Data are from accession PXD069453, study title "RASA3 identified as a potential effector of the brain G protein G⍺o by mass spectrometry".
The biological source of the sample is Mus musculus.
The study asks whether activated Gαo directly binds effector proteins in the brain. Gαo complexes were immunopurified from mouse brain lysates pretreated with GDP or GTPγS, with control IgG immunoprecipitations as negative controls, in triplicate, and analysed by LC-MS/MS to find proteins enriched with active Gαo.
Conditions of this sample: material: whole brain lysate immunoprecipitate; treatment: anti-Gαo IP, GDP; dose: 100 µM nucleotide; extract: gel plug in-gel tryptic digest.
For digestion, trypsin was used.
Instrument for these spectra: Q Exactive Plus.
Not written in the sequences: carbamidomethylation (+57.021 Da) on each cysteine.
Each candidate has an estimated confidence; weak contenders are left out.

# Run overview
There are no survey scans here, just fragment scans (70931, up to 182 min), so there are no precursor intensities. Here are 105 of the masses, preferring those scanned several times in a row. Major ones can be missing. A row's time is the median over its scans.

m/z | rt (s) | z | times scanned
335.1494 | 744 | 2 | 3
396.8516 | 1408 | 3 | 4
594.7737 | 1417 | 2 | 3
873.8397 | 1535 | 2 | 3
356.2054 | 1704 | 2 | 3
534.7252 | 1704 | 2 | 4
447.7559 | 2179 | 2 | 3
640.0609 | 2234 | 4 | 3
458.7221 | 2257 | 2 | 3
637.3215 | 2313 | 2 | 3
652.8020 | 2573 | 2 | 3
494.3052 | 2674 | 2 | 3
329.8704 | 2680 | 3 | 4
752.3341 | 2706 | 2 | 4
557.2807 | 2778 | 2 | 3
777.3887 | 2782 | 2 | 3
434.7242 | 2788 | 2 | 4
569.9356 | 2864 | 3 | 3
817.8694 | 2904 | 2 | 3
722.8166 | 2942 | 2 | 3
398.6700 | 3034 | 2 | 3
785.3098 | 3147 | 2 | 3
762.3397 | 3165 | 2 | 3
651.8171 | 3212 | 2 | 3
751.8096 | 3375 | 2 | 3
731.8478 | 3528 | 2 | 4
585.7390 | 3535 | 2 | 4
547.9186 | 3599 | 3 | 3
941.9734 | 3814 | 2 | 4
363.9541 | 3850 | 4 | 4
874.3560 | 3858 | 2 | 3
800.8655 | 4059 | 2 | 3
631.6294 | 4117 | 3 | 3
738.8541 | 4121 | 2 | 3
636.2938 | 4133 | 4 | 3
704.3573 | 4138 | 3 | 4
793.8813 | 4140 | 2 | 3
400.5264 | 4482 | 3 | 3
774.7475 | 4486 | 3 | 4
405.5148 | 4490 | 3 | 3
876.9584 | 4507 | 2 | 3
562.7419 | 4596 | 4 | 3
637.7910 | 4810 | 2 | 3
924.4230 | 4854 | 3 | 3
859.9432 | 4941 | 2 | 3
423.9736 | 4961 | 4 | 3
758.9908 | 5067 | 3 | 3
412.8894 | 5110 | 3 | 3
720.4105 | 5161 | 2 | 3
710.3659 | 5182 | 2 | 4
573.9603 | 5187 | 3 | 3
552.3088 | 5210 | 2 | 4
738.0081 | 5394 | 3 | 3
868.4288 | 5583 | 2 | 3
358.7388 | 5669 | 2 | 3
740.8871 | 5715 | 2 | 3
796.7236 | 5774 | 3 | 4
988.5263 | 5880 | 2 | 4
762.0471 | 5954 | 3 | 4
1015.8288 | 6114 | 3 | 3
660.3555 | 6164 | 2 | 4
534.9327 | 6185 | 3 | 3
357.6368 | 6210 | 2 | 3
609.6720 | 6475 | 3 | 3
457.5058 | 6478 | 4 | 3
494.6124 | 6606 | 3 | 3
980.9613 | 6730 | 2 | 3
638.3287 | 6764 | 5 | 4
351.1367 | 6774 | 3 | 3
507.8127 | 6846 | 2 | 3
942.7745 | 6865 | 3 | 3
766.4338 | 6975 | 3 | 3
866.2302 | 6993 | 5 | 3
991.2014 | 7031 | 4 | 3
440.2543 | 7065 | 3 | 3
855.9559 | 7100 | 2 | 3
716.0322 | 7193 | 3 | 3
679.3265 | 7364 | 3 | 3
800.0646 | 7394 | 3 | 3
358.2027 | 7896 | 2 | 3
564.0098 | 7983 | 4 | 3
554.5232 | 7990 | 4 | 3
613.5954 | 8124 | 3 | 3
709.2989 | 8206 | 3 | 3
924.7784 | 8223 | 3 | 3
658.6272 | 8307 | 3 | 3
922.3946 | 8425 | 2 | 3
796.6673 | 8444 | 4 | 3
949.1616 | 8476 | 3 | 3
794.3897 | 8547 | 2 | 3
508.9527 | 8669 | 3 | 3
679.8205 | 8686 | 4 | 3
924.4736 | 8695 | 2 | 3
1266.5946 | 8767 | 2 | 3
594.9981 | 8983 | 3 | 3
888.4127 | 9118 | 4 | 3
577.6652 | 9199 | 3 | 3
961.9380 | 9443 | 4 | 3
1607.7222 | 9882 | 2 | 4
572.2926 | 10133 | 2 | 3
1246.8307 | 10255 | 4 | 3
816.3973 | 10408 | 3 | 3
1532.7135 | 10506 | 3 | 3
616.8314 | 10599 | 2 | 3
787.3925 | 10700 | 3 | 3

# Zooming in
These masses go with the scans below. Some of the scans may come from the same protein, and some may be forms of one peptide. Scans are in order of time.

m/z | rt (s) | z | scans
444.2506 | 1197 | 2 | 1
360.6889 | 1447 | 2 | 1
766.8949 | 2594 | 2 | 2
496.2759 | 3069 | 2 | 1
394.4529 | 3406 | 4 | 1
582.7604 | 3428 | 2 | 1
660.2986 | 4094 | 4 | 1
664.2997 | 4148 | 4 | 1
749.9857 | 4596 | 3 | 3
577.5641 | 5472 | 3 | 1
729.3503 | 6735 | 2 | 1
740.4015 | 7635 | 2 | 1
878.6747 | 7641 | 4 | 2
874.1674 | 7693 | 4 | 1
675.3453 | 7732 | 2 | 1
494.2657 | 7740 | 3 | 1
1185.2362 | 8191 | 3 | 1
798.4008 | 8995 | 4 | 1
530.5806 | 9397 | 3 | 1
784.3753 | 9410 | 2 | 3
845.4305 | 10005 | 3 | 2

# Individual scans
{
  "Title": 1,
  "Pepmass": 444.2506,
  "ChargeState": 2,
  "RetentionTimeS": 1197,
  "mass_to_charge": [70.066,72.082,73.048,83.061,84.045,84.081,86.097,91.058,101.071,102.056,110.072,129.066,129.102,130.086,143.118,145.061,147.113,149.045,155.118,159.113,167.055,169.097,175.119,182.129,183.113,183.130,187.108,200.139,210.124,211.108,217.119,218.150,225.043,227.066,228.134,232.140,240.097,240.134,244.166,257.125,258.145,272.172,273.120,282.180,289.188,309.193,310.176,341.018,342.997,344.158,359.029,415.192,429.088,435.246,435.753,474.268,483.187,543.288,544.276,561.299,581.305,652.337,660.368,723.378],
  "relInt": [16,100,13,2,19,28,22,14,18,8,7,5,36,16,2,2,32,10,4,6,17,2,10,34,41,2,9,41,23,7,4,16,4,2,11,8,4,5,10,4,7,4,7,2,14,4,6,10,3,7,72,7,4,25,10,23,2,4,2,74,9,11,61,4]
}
Peak identities:
147.113 y1 +K
218.150 y2 +A
289.188 y3 +A
474.268 y5 +GQ
561.299 y6 +S
660.368 y7 +V
228.134 b2 +QV
129.102 y1-H2O
130.086 y1-NH3
543.288 y6-H2O
544.276 y6-NH3
210.124 b2-H2O
211.108 b2-NH3
309.193 b3-H2O
310.176 b3-NH3
581.305 b6-H2O
652.337 b7-H2O
723.378 b8-H2O
101.071 a1
200.139 a2
435.246 prec-H2O^2
145.061 int. SG
159.113 int. VS-CO
169.097 int. VS-H2O
187.108 int. VS
257.125 int. GQA
273.120 int. SGQ
344.158 int. SGQA
72.082 imm V
84.045 imm Q-NH3
84.081 imm K-NH3
Best match: QVVSGQAAK - 0.99

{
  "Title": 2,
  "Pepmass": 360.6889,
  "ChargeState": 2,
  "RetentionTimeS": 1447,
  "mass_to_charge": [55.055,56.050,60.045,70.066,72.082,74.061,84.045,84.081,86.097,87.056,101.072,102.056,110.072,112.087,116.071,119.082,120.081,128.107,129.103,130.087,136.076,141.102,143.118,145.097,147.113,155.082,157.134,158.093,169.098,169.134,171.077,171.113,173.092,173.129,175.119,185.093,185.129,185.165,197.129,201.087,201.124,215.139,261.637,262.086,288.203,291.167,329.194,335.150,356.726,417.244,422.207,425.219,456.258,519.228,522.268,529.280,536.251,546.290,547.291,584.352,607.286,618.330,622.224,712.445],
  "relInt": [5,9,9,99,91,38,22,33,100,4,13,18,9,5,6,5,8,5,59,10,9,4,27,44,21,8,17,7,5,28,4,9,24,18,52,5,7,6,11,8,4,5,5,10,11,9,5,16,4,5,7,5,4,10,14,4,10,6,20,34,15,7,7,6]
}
Peak identities:
147.113 y1 +K
291.167 y3 +GS
422.207 y4 +M
536.251 y5 +N
607.286 y6 +A
185.129 b2 +LA
129.103 y1-H2O
130.087 y1-NH3
519.228 y5-NH3
157.134 a2
60.045 imm S
84.081 imm K-NH3
86.097 imm L/I
87.056 imm N
Best match: LANMGSK - 0.99

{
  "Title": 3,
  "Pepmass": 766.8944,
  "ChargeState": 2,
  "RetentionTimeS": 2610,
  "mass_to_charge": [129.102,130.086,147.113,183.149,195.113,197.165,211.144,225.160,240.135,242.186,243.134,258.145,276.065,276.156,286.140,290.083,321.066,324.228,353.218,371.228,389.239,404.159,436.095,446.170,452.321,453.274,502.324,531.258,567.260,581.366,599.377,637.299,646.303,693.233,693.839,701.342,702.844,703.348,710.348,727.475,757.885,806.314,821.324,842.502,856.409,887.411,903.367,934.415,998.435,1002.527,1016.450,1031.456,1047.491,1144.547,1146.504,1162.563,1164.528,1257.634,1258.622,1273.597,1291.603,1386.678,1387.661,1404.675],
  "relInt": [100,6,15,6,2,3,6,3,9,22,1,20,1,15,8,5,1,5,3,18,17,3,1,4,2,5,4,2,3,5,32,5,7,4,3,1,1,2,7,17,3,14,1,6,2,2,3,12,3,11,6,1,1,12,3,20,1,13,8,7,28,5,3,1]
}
Peak identities:
147.113 y1 +K
276.156 y2 +E
389.239 y3 +L
502.324 y4 +L
599.377 y5 +P
727.475 y6 +K
842.502 y7 +D
1002.527 y8 +C
1162.563 y9 +C
1291.603 y10 +E
646.303 y10^2
710.348 y11^2 +K
242.186 b2 +LK
371.228 b3 +E
531.258 b4 +C
806.314 b6 +CD
934.415 b7 +K
1031.456 b8 +P
1144.547 b9 +L
1257.634 b10 +L
1386.678 b11 +E
693.839 b11^2
129.102 y1-H2O
130.086 y1-NH3
258.145 y2-H2O
581.366 y5-H2O
1273.597 y10-H2O
637.299 y10-H2O^2
701.342 y11-H2O^2
225.160 b2-NH3
353.218 b3-H2O
757.885 prec-H2O^2
183.149 int. PL-CO
211.144 int. PL
243.134 int. LE
276.065 int. CD
290.083 int. EC
321.066 int. CC
324.228 int. PLL
404.159 int. CDK
436.095 int. CCD
452.321 int. KPLL
453.274 int. PLLE
Best match: LKECCDKPLLEK - 0.99

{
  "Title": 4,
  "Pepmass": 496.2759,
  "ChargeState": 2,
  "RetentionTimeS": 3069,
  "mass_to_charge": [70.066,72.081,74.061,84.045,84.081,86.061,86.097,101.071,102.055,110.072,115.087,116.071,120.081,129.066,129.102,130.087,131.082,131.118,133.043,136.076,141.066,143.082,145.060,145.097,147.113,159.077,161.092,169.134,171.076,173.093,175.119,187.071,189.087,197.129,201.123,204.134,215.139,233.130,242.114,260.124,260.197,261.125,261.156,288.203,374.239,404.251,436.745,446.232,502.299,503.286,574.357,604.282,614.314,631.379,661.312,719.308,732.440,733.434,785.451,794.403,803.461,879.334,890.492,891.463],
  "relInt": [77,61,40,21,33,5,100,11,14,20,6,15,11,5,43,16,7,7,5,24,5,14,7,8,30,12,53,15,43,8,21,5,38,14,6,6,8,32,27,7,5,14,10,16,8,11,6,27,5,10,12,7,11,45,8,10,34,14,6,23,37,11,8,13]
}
Peak identities:
147.113 y1 +K
260.197 y2 +I
404.251 y4 +GS
574.357 y6 +GL
631.379 y7 +G
803.461 y9 +AT
890.492 y10 +S
189.087 b2 +TS
260.124 b3 +A
129.102 y1-H2O
130.087 y1-NH3
785.451 y9-H2O
436.745 y10-H2O^2
171.076 b2-H2O
242.114 b3-H2O
74.061 a1
161.092 a2
84.081 imm K-NH3
86.097 imm L/I
Best match: TSATGGLGSIK - 0.99

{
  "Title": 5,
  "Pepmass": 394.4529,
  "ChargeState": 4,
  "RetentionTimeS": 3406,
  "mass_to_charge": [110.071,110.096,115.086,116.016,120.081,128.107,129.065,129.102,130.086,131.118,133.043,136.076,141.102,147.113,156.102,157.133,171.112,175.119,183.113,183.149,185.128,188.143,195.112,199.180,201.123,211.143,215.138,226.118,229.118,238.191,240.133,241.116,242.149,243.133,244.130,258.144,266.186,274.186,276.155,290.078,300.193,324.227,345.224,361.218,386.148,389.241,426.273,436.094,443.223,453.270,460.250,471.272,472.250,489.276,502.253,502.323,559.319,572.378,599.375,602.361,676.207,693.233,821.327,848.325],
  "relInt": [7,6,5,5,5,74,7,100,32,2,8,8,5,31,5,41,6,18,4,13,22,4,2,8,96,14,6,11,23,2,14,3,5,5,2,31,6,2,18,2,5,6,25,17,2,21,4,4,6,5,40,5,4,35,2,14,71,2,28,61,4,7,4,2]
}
Compared with scan 3, the neutral mass is about 42.01 Da heavier. Recurring here: scan 3's y1, y2, y3, y4 and y5. Moved by the same mass: that scan's b6 to 848.325.
Peak identities:
147.113 y1 +K
276.155 y2 +E
389.241 y3 +L
502.323 y4 +L
599.375 y5 +P
300.193 y5^2
156.102 b1 +[Acetyl]-L
848.325 b6
129.102 y1-H2O
130.086 y1-NH3
258.144 y2-H2O
266.186 b2-H2O
128.107 a1
324.227 int. PLL
436.094 int. CCD
453.270 int. PLLE
133.043 imm C(cam)
Best match: [Acetyl]-LKECCDKPLLEK - 0.90

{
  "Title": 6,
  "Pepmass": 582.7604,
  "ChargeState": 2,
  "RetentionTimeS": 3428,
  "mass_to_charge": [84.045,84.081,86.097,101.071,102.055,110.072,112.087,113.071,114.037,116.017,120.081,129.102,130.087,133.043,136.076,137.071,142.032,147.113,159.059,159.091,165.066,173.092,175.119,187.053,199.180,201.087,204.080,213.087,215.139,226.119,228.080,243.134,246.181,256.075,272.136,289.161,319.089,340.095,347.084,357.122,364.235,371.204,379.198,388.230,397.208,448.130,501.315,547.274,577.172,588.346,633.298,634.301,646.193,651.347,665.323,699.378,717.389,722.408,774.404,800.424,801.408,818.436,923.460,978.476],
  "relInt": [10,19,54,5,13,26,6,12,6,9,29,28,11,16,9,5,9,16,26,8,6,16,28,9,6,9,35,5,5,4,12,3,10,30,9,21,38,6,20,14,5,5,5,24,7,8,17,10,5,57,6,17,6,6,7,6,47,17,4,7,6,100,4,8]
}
Peak identities:
175.119 y1 +R
289.161 y2 +N
388.230 y3 +V
501.315 y4 +L
588.346 y5 +S
717.389 y6 +E
818.436 y7 +T
978.476 y8 +C
187.053 b1 +[Delta:H(2)C(2)]-C
347.084 b2 +C
448.130 b3 +T
577.172 b4 +E
272.136 y2-NH3
371.204 y3-NH3
699.378 y6-H2O
800.424 y7-H2O
801.408 y7-NH3
646.193 b5-H2O
159.059 a1
319.089 a2
84.045 imm E-H2O
86.097 imm L/I
102.055 imm E
112.087 imm R-NH3
133.043 imm C(cam)
Best match: [Delta:H(2)C(2)]-CCTESLVNR - 0.90

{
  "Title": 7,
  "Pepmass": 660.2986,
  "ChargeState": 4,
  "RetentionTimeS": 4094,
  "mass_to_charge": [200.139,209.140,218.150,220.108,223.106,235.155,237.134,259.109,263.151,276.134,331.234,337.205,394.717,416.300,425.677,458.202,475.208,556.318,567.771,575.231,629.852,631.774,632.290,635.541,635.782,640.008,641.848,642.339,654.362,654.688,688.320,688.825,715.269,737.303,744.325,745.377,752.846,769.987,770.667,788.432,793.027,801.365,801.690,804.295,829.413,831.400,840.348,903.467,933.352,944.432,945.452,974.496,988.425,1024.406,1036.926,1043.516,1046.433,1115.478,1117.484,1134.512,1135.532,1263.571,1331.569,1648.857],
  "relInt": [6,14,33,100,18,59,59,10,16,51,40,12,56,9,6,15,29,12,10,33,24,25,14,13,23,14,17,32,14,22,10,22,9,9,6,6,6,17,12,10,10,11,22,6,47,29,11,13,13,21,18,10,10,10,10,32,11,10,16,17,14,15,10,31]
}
Peak identities:
218.150 y2 +AK
331.234 y3 +L
337.205 y6^2 +RAD
788.432 y7 +D
394.717 y7^2
903.467 y8 +D
974.496 y9 +A
1134.512 y10 +C
567.771 y10^2
1263.571 y11 +E
632.290 y11^2
688.825 y12^2 +L
745.377 y13^2 +L
831.400 y15^2 +GD
263.151 b2 +[Delta:H(2)C(2)]-VH
840.348 b6
575.231 b9^2 +HGD
631.774 b10^2 +L
688.320 b11^2 +L
752.846 b12^2 +E
769.987 b19^3
200.139 y2-H2O
1117.484 y10-NH3
1115.478 y19-H2O^2
744.325 b12-NH3^2
235.155 a2
458.202 int. ADDR
Best match: [Delta:H(2)C(2)]-VHKECCHGDLLECADDRADLAK - 0.50

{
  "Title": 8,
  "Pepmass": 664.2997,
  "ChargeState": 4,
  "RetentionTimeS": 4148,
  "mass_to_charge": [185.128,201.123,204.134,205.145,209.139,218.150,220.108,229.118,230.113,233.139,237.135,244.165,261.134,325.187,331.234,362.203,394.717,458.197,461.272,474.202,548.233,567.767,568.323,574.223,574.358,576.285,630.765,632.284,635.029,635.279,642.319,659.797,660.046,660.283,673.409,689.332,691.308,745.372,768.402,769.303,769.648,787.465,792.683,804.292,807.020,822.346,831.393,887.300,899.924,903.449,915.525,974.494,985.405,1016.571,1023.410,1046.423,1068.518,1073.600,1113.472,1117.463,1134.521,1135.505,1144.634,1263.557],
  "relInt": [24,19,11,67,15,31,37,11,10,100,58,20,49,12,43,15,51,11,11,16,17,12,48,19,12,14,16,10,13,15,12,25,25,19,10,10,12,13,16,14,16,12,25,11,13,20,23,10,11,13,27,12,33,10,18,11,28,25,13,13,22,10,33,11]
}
Peak identities:
218.150 y2 +AK
331.234 y3 +L
394.717 y7^2
903.449 y8 +D
974.494 y9 +A
1134.521 y10 +C
567.767 y10^2
1263.557 y11 +E
632.284 y11^2
745.372 y13^2 +LL
831.393 y15^2 +GD
899.924 y16^2 +H
237.135 b2 +VH
201.123 y2-NH3
574.223 b9-H2O^2
630.765 b10-H2O^2
209.139 a2
659.797 prec-H2O^4
660.046 prec-NH3^4
458.197 int. ADDR
474.202 int. LECA
Best match: VHK[Acetyl]ECCHGDLLECADDRADLAK - 0.55; alternatively [Acetyl]-VHKECCHGDLLECADDRADLAK - 0.30
Too few site-determining ions to place the modification firmly.

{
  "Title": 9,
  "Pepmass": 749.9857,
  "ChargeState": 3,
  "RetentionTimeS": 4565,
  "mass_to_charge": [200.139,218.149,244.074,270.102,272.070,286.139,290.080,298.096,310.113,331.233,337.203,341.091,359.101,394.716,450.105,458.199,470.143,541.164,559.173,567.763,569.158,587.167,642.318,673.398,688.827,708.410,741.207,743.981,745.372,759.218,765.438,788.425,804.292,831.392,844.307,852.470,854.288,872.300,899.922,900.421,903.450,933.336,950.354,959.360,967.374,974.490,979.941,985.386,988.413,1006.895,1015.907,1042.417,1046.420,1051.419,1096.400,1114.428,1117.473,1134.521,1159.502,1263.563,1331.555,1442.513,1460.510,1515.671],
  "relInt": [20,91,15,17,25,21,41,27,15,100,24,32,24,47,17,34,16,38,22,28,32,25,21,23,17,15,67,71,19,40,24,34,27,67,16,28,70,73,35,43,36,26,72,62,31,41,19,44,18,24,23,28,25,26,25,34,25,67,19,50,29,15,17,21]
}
Peak identities:
218.149 y2 +AK
331.233 y3 +L
673.398 y6 +RAD
337.203 y6^2
788.425 y7 +D
394.716 y7^2
903.450 y8 +D
974.490 y9 +A
1134.521 y10 +C
567.763 y10^2
1263.563 y11 +E
688.827 y12^2 +L
745.372 y13^2 +L
831.392 y15^2 +GD
899.922 y16^2 +H
979.941 y17^2 +C
290.080 b2 +EC
587.167 b4 +CH
759.218 b6 +GD
872.300 b7 +L
985.386 b8 +L
1114.428 b9 +E
1460.510 b12 +CAD
959.360 b16^2
1015.907 b17^2 +L
1051.419 b18^2 +A
200.139 y2-H2O
272.070 b2-H2O
569.158 b4-H2O
741.207 b6-H2O
854.288 b7-H2O
967.374 b8-H2O
1442.513 b12-H2O
950.354 b16-H2O^2
1006.895 b17-H2O^2
1042.417 b18-H2O^2
559.173 a4
844.307 a7
743.981 prec-H2O^3
270.102 int. CH-CO
286.139 int. GDL
298.096 int. CH
310.113 int. HGD
458.199 int. ADDR
470.143 int. CHGD
900.421 y16^2+i
Best match: ECCHGDLLECADDRADLAK - 0.99

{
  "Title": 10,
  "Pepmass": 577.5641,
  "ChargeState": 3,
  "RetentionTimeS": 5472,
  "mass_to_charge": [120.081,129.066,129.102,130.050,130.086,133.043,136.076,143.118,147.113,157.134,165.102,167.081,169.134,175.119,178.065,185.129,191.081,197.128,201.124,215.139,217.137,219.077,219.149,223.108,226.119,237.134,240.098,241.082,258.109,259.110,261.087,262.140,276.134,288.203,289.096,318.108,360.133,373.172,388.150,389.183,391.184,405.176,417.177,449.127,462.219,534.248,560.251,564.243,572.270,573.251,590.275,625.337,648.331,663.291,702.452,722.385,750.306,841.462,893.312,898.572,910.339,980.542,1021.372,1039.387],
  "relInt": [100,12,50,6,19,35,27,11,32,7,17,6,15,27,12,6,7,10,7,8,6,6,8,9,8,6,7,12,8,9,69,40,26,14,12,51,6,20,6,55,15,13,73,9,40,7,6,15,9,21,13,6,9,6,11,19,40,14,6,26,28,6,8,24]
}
Peak identities:
147.113 y1 +K
262.140 y2 +D
391.184 y3 +E
462.219 y4 +A
590.275 y5 +Q
750.306 y6 +C
910.339 y7 +C
1039.387 y8 +E
261.087 b2 +YN[Ammonia-loss]
318.108 b3 +G
417.177 b4 +V
564.243 b5 +F
129.102 y1-H2O
130.086 y1-NH3
373.172 y3-H2O
572.270 y5-H2O
573.251 y5-NH3
893.312 y7-NH3
1021.372 y8-H2O
389.183 a4
240.098 int. QE-H2O
258.109 int. QE
276.134 int. FQ
289.096 int. CQ
360.133 int. CQA
405.176 int. FQE
449.127 int. CCQ
120.081 imm F
133.043 imm C(cam)
136.076 imm Y
Best match: YN[Ammonia-loss]GVFQECCQAEDK - 0.75

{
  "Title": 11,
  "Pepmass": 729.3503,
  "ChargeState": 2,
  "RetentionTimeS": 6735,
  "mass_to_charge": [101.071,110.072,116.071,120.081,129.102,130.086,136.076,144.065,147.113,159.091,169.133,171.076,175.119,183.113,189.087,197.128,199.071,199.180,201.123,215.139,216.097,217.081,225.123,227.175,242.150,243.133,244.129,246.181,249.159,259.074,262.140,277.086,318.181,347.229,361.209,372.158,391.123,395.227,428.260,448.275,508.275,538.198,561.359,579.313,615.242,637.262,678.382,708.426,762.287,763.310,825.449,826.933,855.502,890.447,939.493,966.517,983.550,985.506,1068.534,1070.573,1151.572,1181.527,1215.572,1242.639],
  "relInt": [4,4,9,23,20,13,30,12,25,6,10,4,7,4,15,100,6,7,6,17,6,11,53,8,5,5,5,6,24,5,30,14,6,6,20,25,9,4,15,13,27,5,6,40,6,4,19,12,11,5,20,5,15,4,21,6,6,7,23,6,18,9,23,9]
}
Peak identities:
147.113 y1 +K
262.140 y2 +D
361.209 y3 +V
508.275 y4 +F
579.313 y5 +A
678.382 y6 +V
825.449 y7 +F
939.493 y8 +N
1068.534 y9 +E
1215.572 y10 +M[Oxidation]
144.065 b1 +[Acetyl]-T
243.133 b2 +V
129.102 y1-H2O
130.086 y1-NH3
244.129 y2-H2O
1151.572 y10-CH4SO
225.123 b2-H2O
372.158 b3-H2O
615.242 b5-H2O
116.071 a1
215.139 a2
259.074 int. M[Oxidation]E-H2O
277.086 int. M[Oxidation]E
318.181 int. FVA
538.198 int. M[Oxidation]ENF
120.081 imm F
Best match: [Acetyl]-TVM[Oxidation]ENFVAFVDK - 0.85

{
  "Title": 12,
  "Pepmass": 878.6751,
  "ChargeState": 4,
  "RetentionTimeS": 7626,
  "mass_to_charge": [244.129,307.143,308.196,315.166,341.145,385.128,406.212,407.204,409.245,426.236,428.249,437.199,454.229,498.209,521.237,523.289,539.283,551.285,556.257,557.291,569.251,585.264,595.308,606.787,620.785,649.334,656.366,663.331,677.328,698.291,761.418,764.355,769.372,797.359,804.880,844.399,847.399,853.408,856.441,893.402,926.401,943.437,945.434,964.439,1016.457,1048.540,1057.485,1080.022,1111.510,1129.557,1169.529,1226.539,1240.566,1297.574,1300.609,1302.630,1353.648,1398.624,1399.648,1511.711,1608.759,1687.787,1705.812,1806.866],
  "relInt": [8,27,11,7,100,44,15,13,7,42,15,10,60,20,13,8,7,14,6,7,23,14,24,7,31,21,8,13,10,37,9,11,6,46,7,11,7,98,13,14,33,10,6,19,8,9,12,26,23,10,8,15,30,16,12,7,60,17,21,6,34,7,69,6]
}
Peak identities:
307.143 y2 +CK
406.212 y3 +V
521.237 y4 +D
649.334 y5 +K
764.355 y6 +D
893.402 y7 +E
964.439 y8 +A
1111.510 y9 +F
556.257 y9^2
1226.539 y10 +D
1297.574 y11 +A
1398.624 y12 +T
1511.711 y13 +L
1608.759 y14 +P
804.880 y14^2
1705.812 y15 +P
853.408 y15^2
1080.022 y19^2
385.128 b3 +SHC
498.209 b4 +I
569.251 b5 +A
698.291 b6 +E
797.359 b7 +V
926.401 b8 +E
1169.529 b10 +KD
585.264 b10^2
1240.566 b11 +A
620.785 b11^2
1353.648 b12 +I
677.328 b12^2
847.399 b15^2 +PEN
1806.866 b16 +L
1687.787 y15-H2O
844.399 y15-H2O^2
244.129 int. KD
308.196 int. LPP
315.166 int. KDA
341.145 int. PEN
409.245 int. PPLT
428.249 int. KDAI
454.229 int. IPEN
551.285 int. PENLP
595.308 int. PPLTAD
Best match: SHCIAEVEKDAIPENLPPLTADFAEDKDVCK - 0.99

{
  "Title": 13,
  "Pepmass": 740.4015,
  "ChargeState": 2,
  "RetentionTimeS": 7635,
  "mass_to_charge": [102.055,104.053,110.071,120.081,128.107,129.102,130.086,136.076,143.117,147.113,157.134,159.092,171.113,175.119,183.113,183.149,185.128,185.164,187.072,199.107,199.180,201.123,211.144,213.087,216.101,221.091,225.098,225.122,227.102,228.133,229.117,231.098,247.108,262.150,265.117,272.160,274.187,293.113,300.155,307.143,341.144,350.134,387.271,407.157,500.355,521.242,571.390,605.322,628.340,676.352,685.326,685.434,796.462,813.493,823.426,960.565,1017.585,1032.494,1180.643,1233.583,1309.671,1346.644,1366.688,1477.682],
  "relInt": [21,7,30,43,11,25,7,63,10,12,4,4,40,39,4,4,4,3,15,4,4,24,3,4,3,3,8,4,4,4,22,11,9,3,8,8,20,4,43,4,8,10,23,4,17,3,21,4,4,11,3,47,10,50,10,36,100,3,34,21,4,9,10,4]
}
Peak identities:
175.119 y1 +R
274.187 y2 +V
387.271 y3 +L
500.355 y4 +I
571.390 y5 +A
685.434 y6 +N
813.493 y7 +Q
960.565 y8 +F
1017.585 y9 +G
1180.643 y10 +Y
171.113 b2 +LG
300.155 b3 +E
796.462 y7-NH3
143.117 a2
272.160 a3
157.134 int. AI-CO
185.128 int. AI
187.072 int. GE
221.091 int. YG
265.117 int. EY-CO
293.113 int. EY
350.134 int. GEY
407.157 int. GEYG
102.055 imm E
120.081 imm F
136.076 imm Y
Best match: LGEYGFQNAILVR - 0.50; alternatively LGEYGFQNALIVR - 0.50
Leucine and isoleucine cannot be told apart here.

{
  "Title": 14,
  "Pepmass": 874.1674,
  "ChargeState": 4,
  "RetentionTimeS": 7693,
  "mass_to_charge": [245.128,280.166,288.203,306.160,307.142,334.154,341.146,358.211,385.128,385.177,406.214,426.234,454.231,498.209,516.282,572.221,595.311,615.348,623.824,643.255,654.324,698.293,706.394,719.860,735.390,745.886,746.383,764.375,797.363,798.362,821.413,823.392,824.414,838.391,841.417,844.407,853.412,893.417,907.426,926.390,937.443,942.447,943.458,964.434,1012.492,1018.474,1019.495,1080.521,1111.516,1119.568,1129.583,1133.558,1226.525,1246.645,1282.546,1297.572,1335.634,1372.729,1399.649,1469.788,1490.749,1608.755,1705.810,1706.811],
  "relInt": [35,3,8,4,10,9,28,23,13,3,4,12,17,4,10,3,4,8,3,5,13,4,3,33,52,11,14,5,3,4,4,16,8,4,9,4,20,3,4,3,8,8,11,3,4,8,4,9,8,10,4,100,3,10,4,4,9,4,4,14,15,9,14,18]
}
Compared with scan 12, this peptide measures about 18.03 Da lighter. The peaks in common include that scan's y7, y8, y9, y10, y11, y14, y15 and y15^2. Moved by the same mass, divided by the ion's charge: scan 12's b12 to 1335.634, b15^2 to 838.391.
Peak identities:
307.142 y2 +CK
406.214 y3 +V
764.375 y6 +DKD
893.417 y7 +E
964.434 y8 +A
1111.516 y9 +F
1226.525 y10 +D
1297.572 y11 +A
1608.755 y14 +PLT
1705.810 y15 +P
853.412 y15^2
385.128 b3 +SHC
498.209 b4 +I
698.293 b6 +AE
797.363 b7 +V
926.390 b8 +E
1335.634 b12
838.391 b15^2 +PEN
943.458 b17^2 +LP
844.407 y15-H2O^2
1706.811 y15+i
Best match: SHCIAEVEKD[Dehydrated]AIPENLPPLTADFAEDKDVCK - 0.50; alternatively SHCIAEVE[Dehydrated]KDAIPENLPPLTADFAEDKDVCK - 0.20; alternatively SHCIAEVEKDAIPE[Dehydrated]NLPPLTADFAEDKDVCK - 0.10
Too few site-determining ions to place the modification firmly.

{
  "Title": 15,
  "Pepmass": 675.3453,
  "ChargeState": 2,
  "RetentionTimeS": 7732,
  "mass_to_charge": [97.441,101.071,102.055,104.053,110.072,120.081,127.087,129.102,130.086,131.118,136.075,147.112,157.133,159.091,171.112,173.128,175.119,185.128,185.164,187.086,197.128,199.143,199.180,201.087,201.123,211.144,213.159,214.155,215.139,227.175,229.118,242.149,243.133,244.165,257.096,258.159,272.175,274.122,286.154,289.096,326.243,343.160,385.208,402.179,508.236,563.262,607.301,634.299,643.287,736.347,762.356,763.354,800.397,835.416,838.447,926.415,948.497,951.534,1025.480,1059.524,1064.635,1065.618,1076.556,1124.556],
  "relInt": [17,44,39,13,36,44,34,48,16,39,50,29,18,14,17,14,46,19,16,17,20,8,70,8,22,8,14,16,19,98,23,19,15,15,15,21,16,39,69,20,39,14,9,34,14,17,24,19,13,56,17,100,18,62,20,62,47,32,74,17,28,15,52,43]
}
Peak identities:
175.119 y1 +R
508.236 y4 +MMA
607.301 y5 +V
736.347 y6 +E
835.416 y7 +V
948.497 y8 +L
1076.556 y9 +Q
274.122 b2 +LC
402.179 b3 +Q
1059.524 y9-NH3
101.071 imm Q
102.055 imm E
104.053 imm M
Best match: LCQLVEVMMAR - 0.90

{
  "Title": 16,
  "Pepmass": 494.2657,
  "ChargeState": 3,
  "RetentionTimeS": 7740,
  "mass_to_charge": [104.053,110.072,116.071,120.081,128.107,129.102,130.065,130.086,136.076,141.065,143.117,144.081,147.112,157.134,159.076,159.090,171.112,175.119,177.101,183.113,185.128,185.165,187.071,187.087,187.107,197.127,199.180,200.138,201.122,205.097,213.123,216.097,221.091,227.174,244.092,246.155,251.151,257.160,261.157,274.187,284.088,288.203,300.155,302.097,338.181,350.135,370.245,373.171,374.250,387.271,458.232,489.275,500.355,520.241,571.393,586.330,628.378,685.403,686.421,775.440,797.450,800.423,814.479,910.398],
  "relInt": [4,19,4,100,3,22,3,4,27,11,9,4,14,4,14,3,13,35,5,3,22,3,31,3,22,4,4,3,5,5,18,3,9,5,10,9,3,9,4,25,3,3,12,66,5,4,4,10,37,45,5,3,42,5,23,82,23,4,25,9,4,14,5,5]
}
Peak identities:
175.119 y1 +R
274.187 y2 +V
387.271 y3 +I
500.355 y4 +L
571.393 y5 +A
686.421 y6 +N[Deamidated]
814.479 y7 +Q
171.112 b2 +LG
300.155 b3 +E
520.241 b5 +YG
910.398 b8 +FQN[Deamidated]
257.160 y2-NH3
370.245 y3-NH3
797.450 y7-NH3
143.117 a2
157.134 int. AL-CO
159.076 int. GE-CO
177.101 int. GF-CO
185.128 int. AL
187.071 int. GE
199.180 int. LI-CO
205.097 int. GF
216.097 int. QN[Deamidated]-CO
221.091 int. YG
227.174 int. LI
244.092 int. QN[Deamidated]
350.135 int. GEY
120.081 imm F
136.076 imm Y
Best match: LGEYGFQN[Deamidated]ALIVR - 0.80; alternatively LGEYGFQN[Deamidated]AILVR - 0.20
Leucine and isoleucine cannot be told apart here.

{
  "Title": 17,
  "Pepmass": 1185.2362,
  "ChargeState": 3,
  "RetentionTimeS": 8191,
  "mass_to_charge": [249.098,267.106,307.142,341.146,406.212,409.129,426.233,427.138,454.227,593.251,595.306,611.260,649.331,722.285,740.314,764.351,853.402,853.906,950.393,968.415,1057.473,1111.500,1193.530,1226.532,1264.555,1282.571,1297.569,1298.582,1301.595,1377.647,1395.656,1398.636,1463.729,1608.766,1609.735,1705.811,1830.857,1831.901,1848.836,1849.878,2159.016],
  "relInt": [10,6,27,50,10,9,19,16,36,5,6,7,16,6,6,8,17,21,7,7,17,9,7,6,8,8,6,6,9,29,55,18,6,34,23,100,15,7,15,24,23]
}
Compared with scan 12, this peptide measures about 42.02 Da heavier. Shared peaks include that scan's y6, y9, y10, y11, y12, y14, y15 and y15^2. Shifted by that mass: that scan's b3 to 427.138, b5 to 611.260, b6 to 740.314, b8 to 968.415, b11 to 1282.571.
Peak identities:
307.142 y2 +CK
406.212 y3 +V
649.331 y5 +KD
764.351 y6 +D
1111.500 y9 +FAE
1226.532 y10 +D
1297.569 y11 +A
1398.636 y12 +T
1608.766 y14 +PL
1705.811 y15 +P
853.402 y15^2
2159.016 y19
267.106 b2 +[Acetyl]-SH
427.138 b3 +C
611.260 b5 +IA
740.314 b6 +E
968.415 b8 +VE
1282.571 b11 +KDA
1395.656 b12 +I
1463.729 y26-NH3^2
249.098 b2-H2O
409.129 b3-H2O
593.251 b5-H2O
722.285 b6-H2O
950.393 b8-H2O
1193.530 b10-H2O
1264.555 b11-H2O
1377.647 b12-H2O
1830.857 b16-H2O
341.146 int. PEN
454.227 int. IPEN
595.306 int. PPLTAD
853.906 y15^2+i
1298.582 y11+i
Best match: [Acetyl]-SHCIAEVEKDAIPENLPPLTADFAEDKDVCK - 0.90

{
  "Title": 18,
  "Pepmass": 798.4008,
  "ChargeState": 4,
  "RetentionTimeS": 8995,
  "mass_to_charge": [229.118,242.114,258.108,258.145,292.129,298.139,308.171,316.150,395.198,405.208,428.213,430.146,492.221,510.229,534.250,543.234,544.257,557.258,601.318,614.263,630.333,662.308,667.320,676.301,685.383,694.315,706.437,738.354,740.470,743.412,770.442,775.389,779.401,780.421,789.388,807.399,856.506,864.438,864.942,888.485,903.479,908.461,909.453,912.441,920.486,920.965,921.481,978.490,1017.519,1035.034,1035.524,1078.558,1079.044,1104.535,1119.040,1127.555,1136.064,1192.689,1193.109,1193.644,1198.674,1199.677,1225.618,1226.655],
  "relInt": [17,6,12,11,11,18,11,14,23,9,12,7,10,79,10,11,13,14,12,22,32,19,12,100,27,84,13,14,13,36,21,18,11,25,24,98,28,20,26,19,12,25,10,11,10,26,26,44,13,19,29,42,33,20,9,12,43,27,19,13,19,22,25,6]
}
Peak identities:
630.333 y5
743.412 y6 +I
856.506 y7 +L
685.383 y11^2
864.438 y14^2 +NED
920.965 y15^2 +L
978.490 y16^2 +D
1035.034 y17^2 +L
1078.558 y18^2 +S
1136.064 y19^2 +D
308.171 b3 +HAV
395.198 b4 +S
510.229 b5 +D
694.315 b7 +PS
807.399 b8 +I
920.486 b9 +L
1035.524 b10 +D
789.388 b15^2
1127.555 y19-NH3^2
492.221 b5-H2O
676.301 b7-H2O
1017.519 b10-H2O
1104.535 b11-H2O
779.401 a8
229.118 int. LD
258.145 int. AVS
298.139 int. LDS-H2O
316.150 int. LDS
864.942 y14^2+i
Best match: HAVSDPSILDSLDLNEDEREVLINNINR - 0.90

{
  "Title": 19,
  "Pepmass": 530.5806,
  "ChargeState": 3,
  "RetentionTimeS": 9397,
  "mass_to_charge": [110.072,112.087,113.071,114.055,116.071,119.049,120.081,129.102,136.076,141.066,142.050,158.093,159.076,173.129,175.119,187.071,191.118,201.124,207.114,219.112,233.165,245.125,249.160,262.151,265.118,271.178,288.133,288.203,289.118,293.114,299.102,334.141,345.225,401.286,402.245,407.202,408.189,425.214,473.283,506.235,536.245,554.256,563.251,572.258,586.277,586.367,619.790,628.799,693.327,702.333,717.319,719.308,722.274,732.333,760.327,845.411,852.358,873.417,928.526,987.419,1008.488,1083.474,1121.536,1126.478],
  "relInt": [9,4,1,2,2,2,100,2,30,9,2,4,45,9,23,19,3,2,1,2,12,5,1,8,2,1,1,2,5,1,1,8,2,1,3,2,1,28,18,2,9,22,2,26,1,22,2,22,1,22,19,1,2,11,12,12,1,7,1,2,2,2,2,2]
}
Peak identities: -
Best match: no confident match

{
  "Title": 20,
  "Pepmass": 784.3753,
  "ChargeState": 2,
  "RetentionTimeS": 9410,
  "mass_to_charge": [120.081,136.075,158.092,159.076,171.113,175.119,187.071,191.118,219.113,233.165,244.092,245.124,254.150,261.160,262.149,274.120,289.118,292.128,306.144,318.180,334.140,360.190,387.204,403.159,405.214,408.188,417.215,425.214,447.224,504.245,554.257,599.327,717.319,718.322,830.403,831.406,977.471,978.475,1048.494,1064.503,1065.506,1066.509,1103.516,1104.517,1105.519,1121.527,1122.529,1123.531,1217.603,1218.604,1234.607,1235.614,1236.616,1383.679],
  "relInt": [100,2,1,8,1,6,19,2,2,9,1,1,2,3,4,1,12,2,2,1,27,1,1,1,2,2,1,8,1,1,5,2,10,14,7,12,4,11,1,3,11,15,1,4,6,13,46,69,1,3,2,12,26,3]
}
Peak identities:
175.119 y1 +R
262.149 y2 +S
425.214 y3 +Y
554.257 y4 +E
717.319 y5 +Y
830.403 y6 +L
977.471 y7 +F
1064.503 y8 +S
1121.527 y9 +G
1234.607 y10 +L
187.071 b2 +DA
334.140 b3 +F
447.224 b4 +L
504.245 b5 +G
158.092 y1-NH3
245.124 y2-NH3
408.188 y3-NH3
1103.516 y9-H2O
159.076 a2
306.144 a3
171.113 int. LG
191.118 int. AF-CO
219.113 int. AF
233.165 int. FL-CO
261.160 int. FL
274.120 int. GSF-H2O
292.128 int. GSF
318.180 int. FLG
405.214 int. FLGS
120.081 imm F
136.075 imm Y
Best match: DAFLGSFLYEYSR - 0.99

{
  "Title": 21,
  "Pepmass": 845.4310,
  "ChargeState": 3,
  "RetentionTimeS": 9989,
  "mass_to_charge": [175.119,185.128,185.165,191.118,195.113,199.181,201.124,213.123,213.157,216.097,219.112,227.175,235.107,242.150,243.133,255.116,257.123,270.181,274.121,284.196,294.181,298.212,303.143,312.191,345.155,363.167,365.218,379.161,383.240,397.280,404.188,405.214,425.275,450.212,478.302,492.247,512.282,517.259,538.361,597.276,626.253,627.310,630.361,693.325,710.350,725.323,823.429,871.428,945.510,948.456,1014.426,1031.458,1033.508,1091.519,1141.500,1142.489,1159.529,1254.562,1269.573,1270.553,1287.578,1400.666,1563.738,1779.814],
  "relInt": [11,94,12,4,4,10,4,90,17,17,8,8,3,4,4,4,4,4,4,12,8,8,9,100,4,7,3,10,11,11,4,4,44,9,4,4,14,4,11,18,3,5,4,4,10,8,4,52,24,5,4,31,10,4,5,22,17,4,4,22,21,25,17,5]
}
Peak identities:
383.240 y3 +HVK
512.282 y4 +E
627.310 y5 +D
871.428 y7 +PF
1031.458 y8 +C
1159.529 y9 +Q
1287.578 y10 +Q
1400.666 y11 +L
1563.738 y12 +Y
213.123 b2 +[Acetyl]-GL
312.191 b3 +V
425.275 b4 +L
538.361 b5 +I
1014.426 y8-NH3
1141.500 y9-H2O
1142.489 y9-NH3
1269.573 y10-H2O
1270.553 y10-NH3
195.113 b2-H2O
294.181 b3-H2O
185.128 a2
284.196 a3
397.280 a4
185.165 int. LV-CO
191.118 int. AF-CO
199.181 int. LI-CO
213.157 int. LV
216.097 int. SQ
219.112 int. AF
227.175 int. LI
235.107 int. FS
242.150 int. LQ
257.123 int. QQ
298.212 int. LIA
345.155 int. FSQ-H2O
363.167 int. FSQ
379.161 int. SQY
405.214 int. QYL
492.247 int. SQYL
626.253 int. PFDEH
725.323 int. PFDEHV
Best match: [Acetyl]-GLVLIAFSQYLQQCPFDEHVK - 0.90

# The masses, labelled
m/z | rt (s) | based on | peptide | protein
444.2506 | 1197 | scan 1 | QVVSGQAAK | Map6
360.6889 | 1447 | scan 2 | LANMGSK | Frmd4a
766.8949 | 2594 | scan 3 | LKECCDKPLLEK | ALB of Bos taurus, a contaminant
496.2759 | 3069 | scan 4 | TSATGGLGSIK | Nf1
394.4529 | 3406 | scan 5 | [Acetyl]-LKECCDKPLLEK | ALB of Bos taurus, a contaminant
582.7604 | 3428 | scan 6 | [Delta:H(2)C(2)]-CCTESLVNR | ALB of Bos taurus, a contaminant
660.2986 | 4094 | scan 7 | [Delta:H(2)C(2)]-VHKECCHGDLLECADDRADLAK (uncertain) | ALB of Bos taurus, a contaminant, if the peptide is right
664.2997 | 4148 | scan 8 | VHK[Acetyl]ECCHGDLLECADDRADLAK (site uncertain) | ALB of Bos taurus, a contaminant
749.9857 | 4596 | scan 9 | ECCHGDLLECADDRADLAK | ALB of Bos taurus, a contaminant
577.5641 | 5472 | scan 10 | YN[Ammonia-loss]GVFQECCQAEDK (uncertain) | ALB of Bos taurus, a contaminant, if the peptide is right
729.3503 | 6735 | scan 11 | [Acetyl]-TVM[Oxidation]ENFVAFVDK | ALB of Bos taurus, a contaminant
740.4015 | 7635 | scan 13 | LGEYGFQNAILVR (I or L uncertain) | ALB of Bos taurus, a contaminant
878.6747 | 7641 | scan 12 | SHCIAEVEKDAIPENLPPLTADFAEDKDVCK | ALB of Bos taurus, a contaminant
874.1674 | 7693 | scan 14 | SHCIAEVEKD[Dehydrated]AIPENLPPLTADFAEDKDVCK (site uncertain) | ALB of Bos taurus, a contaminant
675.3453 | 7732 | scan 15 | LCQLVEVMMAR | Nf1
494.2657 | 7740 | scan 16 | LGEYGFQN[Deamidated]ALIVR (I or L uncertain) | ALB of Bos taurus, a contaminant
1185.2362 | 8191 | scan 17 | [Acetyl]-SHCIAEVEKDAIPENLPPLTADFAEDKDVCK | ALB of Bos taurus, a contaminant
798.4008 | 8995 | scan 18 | HAVSDPSILDSLDLNEDEREVLINNINR | Eif2s1
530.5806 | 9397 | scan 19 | unassigned | -
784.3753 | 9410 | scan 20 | DAFLGSFLYEYSR | ALB of Bos taurus, a contaminant
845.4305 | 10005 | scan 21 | [Acetyl]-GLVLIAFSQYLQQCPFDEHVK | ALB of Bos taurus, a contaminant

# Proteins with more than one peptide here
- Scans 3, 5, 6, 8, 9, 11, 12, 13, 14, 16, 17, 20 and 21: 10 peptides of Albumin (ALB, P02769, Bos taurus), a common contaminant. These scans cover residues 45-65, 264-285, 298-340, 347-359, 421-433, 499-507 and 569-580 of its 607 residues. Scans 7 and 10 may belong here too.
- Scans 4 and 15: 2 peptides of Neurofibromin (Nf1, Q04690). These scans cover residues 1017-1027 and 2019-2029 of its 2841 residues.